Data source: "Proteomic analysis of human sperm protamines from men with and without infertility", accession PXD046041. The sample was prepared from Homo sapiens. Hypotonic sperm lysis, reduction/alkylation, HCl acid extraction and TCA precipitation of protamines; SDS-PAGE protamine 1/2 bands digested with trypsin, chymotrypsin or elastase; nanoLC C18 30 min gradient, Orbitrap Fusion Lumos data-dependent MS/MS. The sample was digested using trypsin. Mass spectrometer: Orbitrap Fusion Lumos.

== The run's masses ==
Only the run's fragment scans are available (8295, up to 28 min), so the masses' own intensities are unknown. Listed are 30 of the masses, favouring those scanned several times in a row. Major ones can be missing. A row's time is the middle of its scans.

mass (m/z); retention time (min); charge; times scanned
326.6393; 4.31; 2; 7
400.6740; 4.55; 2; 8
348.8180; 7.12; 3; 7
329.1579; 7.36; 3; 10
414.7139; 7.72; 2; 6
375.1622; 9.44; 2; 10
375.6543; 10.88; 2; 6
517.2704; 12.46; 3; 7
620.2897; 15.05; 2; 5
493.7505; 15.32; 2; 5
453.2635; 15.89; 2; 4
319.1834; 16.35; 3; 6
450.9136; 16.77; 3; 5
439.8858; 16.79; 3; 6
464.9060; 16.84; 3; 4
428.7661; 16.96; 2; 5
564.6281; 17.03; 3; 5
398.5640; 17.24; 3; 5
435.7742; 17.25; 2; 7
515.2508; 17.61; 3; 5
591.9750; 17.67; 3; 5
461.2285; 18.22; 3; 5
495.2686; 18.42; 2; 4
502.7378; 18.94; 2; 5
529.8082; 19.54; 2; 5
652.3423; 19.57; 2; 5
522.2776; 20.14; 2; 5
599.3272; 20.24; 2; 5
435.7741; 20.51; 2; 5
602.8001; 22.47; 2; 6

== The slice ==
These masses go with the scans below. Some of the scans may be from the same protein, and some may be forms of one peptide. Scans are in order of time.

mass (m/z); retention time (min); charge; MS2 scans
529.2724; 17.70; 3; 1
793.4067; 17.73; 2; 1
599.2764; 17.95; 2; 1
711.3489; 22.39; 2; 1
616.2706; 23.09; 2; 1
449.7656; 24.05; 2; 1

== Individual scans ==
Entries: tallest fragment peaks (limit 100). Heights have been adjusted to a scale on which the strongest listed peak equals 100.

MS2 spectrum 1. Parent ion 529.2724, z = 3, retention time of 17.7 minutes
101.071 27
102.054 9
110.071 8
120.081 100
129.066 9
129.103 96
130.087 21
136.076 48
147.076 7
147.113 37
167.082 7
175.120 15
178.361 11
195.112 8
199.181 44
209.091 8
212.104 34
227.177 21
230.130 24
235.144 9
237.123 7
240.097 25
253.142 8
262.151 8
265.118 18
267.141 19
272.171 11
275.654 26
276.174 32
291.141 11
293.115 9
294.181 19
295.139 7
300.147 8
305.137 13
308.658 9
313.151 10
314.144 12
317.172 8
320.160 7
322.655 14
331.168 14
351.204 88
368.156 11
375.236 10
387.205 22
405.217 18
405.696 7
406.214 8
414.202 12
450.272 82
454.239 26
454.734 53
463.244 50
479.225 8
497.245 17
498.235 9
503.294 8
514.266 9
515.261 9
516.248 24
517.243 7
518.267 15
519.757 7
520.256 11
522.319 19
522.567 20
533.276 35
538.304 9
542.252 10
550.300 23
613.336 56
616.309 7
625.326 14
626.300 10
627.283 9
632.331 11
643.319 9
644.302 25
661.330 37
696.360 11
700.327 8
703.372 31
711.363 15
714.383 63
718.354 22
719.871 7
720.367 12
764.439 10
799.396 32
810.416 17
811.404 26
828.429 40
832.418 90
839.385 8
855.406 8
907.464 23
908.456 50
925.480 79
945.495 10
Best hit: FKEQQPNTYVGFK
Match confidence: 0.99
Source protein: High mobility group protein B4 (HMGB4, Q8WW32)
Labelled peaks:
  147.113 y1
  294.181 y2
  351.204 y3
  450.272 y4
  613.336 y5
  714.383 y6
  828.429 y7
  925.480 y8
  463.244 y8^2
  719.871 y12^2
  276.174 b2
  405.217 b3
  533.276 b4
  267.141 b4^2
  661.330 b5
  331.168 b5^2
  129.103 y1-H2O
  130.087 y1-NH3
  810.416 y7-H2O
  811.404 y7-NH3
  907.464 y8-H2O
  908.456 y8-NH3
  454.239 y8-H2O^2
  454.734 y8-NH3^2
  518.267 y9-H2O^2
  711.363 y12-NH3^2
  387.205 b3-H2O
  515.261 b4-H2O
  516.248 b4-NH3
  643.319 b5-H2O
  644.302 b5-NH3
  322.655 b5-NH3^2
  855.406 b7-NH3
  212.104 int. PN
  237.123 int. TY-CO
  265.118 int. TY
  295.139 int. PNT-H2O
  313.151 int. PNT
  320.160 int. YVG
  514.266 int. KEQQ
  101.071 Q immonium
  102.054 E immonium
  120.081 F immonium
  136.076 Y immonium
  720.367 y12^2 M+1

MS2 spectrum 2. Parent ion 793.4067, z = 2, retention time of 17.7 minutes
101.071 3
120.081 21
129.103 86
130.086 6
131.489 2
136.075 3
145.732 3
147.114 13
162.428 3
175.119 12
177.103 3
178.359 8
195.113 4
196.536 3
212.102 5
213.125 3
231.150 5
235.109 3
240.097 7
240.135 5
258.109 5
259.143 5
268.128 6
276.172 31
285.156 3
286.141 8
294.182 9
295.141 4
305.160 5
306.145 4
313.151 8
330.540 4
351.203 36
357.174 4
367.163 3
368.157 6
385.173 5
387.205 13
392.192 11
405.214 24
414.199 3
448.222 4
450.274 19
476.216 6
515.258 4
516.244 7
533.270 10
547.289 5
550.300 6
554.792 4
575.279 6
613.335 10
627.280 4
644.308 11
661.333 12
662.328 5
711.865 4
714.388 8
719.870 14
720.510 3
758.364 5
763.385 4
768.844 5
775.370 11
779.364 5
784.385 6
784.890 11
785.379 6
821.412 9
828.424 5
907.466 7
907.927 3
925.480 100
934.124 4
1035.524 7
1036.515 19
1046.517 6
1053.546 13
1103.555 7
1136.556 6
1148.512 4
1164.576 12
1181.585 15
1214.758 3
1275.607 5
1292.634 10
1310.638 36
Same neutral mass as scan 1, at another charge and at about the same time. The peaks in common include scan 1's y2, y3, y4, y5, y6, y7, y8 and y12^2.
Best hit: FKEQQPNTYVGFK
Match confidence: 0.99
Source protein: High mobility group protein B4 (HMGB4, Q8WW32)
Labelled peaks:
  147.114 y1
  294.182 y2
  351.203 y3
  450.274 y4
  613.335 y5
  714.388 y6
  828.424 y7
  925.480 y8
  1053.546 y9
  1181.585 y10
  1310.638 y11
  719.870 y12^2
  276.172 b2
  405.214 b3
  533.270 b4
  661.333 b5
  1136.556 b9
  1292.634 b11
  129.103 y1-H2O
  130.086 y1-NH3
  907.466 y8-H2O
  1035.524 y9-H2O
  1036.515 y9-NH3
  1164.576 y10-NH3
  259.143 b2-NH3
  387.205 b3-H2O
  515.258 b4-H2O
  516.244 b4-NH3
  644.308 b5-NH3
  1275.607 b11-NH3
  784.890 p-NH3^2
  212.102 int. PN
  240.097 int. EQ-H2O
  258.109 int. EQ
  295.141 int. PNT-H2O
  313.151 int. PNT
  476.216 int. PNTY
  101.071 Q immonium
  120.081 F immonium
  136.075 Y immonium

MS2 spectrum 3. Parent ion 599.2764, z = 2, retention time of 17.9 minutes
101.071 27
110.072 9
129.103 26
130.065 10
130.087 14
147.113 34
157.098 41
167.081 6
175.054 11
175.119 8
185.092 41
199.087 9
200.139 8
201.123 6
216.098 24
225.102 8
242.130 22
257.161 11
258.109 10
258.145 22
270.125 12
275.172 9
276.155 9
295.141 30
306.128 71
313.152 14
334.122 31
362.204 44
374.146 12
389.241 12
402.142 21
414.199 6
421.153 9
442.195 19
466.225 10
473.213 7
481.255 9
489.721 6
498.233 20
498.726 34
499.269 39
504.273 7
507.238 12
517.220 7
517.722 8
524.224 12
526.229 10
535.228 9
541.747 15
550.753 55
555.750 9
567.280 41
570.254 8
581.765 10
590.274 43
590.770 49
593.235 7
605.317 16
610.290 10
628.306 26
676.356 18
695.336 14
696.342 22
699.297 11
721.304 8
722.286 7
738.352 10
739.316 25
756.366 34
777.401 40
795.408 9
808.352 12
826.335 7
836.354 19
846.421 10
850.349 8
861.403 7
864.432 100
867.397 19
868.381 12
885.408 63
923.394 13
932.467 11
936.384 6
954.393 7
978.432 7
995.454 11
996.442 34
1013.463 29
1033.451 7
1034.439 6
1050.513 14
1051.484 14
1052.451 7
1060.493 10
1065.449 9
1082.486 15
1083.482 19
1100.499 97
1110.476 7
Best hit: M(+15.99)WSTATDLEK
Match confidence: 0.99
Source protein: High mobility group protein B4 (HMGB4, Q8WW32)
Labelled peaks:
  147.113 y1
  276.155 y2
  389.241 y3
  504.273 y4
  605.317 y5
  676.356 y6
  777.401 y7
  864.432 y8
  1050.513 y9
  334.122 b2
  421.153 b3
  593.235 b5
  129.103 y1-H2O
  130.087 y1-NH3
  258.145 y2-H2O
  846.421 y8-H2O
  270.125 b2-CH4SO
  306.128 a2
  567.280 p-CH4SO^2
  590.274 p-H2O^2
  590.770 p-NH3^2

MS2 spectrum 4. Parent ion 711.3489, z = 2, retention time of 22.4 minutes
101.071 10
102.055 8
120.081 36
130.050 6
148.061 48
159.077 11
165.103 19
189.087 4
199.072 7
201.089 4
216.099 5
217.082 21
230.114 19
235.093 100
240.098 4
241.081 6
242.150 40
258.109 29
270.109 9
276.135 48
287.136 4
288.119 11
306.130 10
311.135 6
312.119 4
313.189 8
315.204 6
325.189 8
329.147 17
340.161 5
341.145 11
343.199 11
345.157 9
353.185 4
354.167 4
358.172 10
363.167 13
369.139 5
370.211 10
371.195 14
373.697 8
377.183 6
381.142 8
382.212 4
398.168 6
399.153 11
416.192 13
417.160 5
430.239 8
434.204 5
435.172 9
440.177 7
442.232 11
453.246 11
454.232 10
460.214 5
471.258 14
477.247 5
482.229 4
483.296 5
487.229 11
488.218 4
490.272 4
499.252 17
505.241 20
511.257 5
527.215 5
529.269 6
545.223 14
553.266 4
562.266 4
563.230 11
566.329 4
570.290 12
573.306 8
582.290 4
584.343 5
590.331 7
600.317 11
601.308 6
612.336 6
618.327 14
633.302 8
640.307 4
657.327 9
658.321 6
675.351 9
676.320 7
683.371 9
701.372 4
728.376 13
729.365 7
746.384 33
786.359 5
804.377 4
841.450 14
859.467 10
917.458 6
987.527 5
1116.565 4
Best hit: FQSAAIGALQEASE
Match confidence: 0.99
Source protein: Histone H3.3 (H3-3A, P84243) (or a close relative)
Labelled peaks:
  148.061 y1
  235.093 y2
  306.130 y3
  435.172 y4
  563.230 y5
  676.320 y6
  804.377 y8
  917.458 y9
  276.135 b2
  363.167 b3
  434.204 b4
  505.241 b5
  618.327 b6
  675.351 b7
  746.384 b8
  859.467 b9
  987.527 b10
  1116.565 b11
  130.050 y1-H2O
  217.082 y2-H2O
  288.119 y3-H2O
  417.160 y4-H2O
  545.223 y5-H2O
  786.359 y8-H2O
  345.157 b3-H2O
  416.192 b4-H2O
  487.229 b5-H2O
  488.218 b5-NH3
  600.317 b6-H2O
  658.321 b7-NH3
  728.376 b8-H2O
  477.247 a5
  590.331 a6
  159.077 int. SA
  201.089 int. EA
  216.099 int. QS
  230.114 int. SAA
  240.098 int. QE-H2O
  242.150 int. LQ
  258.109 int. QE
  287.136 int. QSA
  311.135 int. QEA-H2O
  313.189 int. ALQ
  329.147 int. QEA
  343.199 int. SAAI
  353.185 int. LQE-H2O
  358.172 int. QSAA
  370.211 int. GALQ
  371.195 int. LQE
  442.232 int. ALQE
  101.071 Q immonium
  102.055 E immonium
  120.081 F immonium

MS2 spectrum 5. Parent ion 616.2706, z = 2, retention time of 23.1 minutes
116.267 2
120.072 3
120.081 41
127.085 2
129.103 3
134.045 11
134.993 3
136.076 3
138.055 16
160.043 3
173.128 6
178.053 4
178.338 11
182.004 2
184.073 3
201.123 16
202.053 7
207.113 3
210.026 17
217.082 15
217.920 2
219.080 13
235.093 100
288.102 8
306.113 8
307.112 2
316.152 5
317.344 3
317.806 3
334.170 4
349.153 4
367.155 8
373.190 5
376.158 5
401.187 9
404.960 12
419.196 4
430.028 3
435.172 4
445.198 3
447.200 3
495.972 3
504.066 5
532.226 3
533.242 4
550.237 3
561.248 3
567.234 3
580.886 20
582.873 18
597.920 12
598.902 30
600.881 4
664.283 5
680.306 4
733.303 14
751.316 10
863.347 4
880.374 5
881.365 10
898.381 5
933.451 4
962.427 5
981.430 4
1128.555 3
Best hit: AM(+15.99)SIMNSFVTD
Match confidence: 0.99
Source protein: Histone H2B type 1-A (H2BC1, Q96A08)
Labelled peaks:
  134.045 y1
  235.093 y2
  219.080 b2
  306.113 b3
  419.196 b4
  550.237 b5
  664.283 b6
  751.316 b7
  898.381 b8
  217.082 y2-H2O
  316.152 y3-H2O
  288.102 b3-H2O
  401.187 b4-H2O
  532.226 b5-H2O
  733.303 b7-H2O
  880.374 b8-H2O
  933.451 b9-CH4SO
  173.128 int. SI-CO
  201.123 int. SI
  349.153 int. NSF
  120.081 F immonium

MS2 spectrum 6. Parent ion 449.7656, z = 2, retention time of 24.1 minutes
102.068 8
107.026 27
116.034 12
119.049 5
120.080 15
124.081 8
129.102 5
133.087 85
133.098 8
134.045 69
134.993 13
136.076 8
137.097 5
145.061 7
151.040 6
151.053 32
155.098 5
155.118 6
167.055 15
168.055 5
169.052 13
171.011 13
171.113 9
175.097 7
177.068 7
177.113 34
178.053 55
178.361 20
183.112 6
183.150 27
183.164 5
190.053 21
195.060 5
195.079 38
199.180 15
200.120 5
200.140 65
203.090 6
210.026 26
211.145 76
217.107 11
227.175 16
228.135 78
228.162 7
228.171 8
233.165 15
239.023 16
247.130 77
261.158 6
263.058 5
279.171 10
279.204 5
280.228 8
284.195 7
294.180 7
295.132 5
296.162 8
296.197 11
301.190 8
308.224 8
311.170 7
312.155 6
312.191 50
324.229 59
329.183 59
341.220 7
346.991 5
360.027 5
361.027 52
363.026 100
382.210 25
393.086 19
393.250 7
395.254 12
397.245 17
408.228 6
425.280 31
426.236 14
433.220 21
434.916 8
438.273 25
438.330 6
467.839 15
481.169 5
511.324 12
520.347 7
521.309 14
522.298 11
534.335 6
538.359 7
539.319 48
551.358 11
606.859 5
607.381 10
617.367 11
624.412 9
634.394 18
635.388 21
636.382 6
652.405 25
Best hit: NITPLLLD
Match confidence: 0.99
Source protein: Histone H2A-Bbd type 2/3 (H2AB2, P0C5Z0) (or a close relative)
Labelled peaks:
  134.045 y1
  247.130 y2
  228.135 b2
  329.183 b3
  426.236 b4
  539.319 b5
  652.405 b6
  116.034 y1-H2O
  311.170 b3-H2O
  312.155 b3-NH3
  408.228 b4-H2O
  521.309 b5-H2O
  522.298 b5-NH3
  634.394 b6-H2O
  200.140 a2
  301.190 a3
  511.324 a5
  624.412 a6
  294.180 int. ITP-H2O
  312.191 int. ITP
  324.229 int. PLL
  425.280 int. ITPL

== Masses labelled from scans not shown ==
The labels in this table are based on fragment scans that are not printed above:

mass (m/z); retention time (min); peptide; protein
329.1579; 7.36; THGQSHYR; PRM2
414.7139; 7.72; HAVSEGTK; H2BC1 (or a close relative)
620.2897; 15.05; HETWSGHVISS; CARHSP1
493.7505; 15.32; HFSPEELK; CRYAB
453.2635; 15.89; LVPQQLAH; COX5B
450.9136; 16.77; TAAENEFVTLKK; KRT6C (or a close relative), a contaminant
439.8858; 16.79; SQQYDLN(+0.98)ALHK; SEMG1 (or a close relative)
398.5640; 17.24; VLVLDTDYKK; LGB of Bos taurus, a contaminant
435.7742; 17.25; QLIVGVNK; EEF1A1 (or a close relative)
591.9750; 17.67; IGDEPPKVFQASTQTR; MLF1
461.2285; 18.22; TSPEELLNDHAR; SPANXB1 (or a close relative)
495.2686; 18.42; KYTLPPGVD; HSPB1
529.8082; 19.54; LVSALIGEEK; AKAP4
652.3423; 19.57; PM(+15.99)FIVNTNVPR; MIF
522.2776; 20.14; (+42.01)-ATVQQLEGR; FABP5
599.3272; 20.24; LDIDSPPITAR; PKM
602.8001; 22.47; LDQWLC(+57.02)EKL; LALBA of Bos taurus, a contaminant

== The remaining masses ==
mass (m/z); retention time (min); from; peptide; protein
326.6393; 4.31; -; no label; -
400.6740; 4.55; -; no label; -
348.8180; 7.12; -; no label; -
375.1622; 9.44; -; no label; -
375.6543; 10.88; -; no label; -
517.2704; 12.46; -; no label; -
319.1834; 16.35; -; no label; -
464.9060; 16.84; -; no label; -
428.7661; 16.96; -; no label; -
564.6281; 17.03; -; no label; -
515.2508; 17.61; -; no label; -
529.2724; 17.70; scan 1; FKEQQPNTYVGFK; HMGB4
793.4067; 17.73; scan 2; FKEQQPNTYVGFK; HMGB4
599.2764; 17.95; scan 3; M(+15.99)WSTATDLEK; HMGB4
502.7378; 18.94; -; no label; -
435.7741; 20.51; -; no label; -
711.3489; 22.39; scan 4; FQSAAIGALQEASE; H3-3A (or a close relative)
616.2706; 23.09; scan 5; AM(+15.99)SIMNSFVTD; H2BC1
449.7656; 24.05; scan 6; NITPLLLD; H2AB2 (or a close relative)

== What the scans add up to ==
- Scans 1, 2 and 3: 2 peptides of High mobility group protein B4 (HMGB4, Q8WW32). These scans cover residues 27-39 and 130-139 of its 186 residues.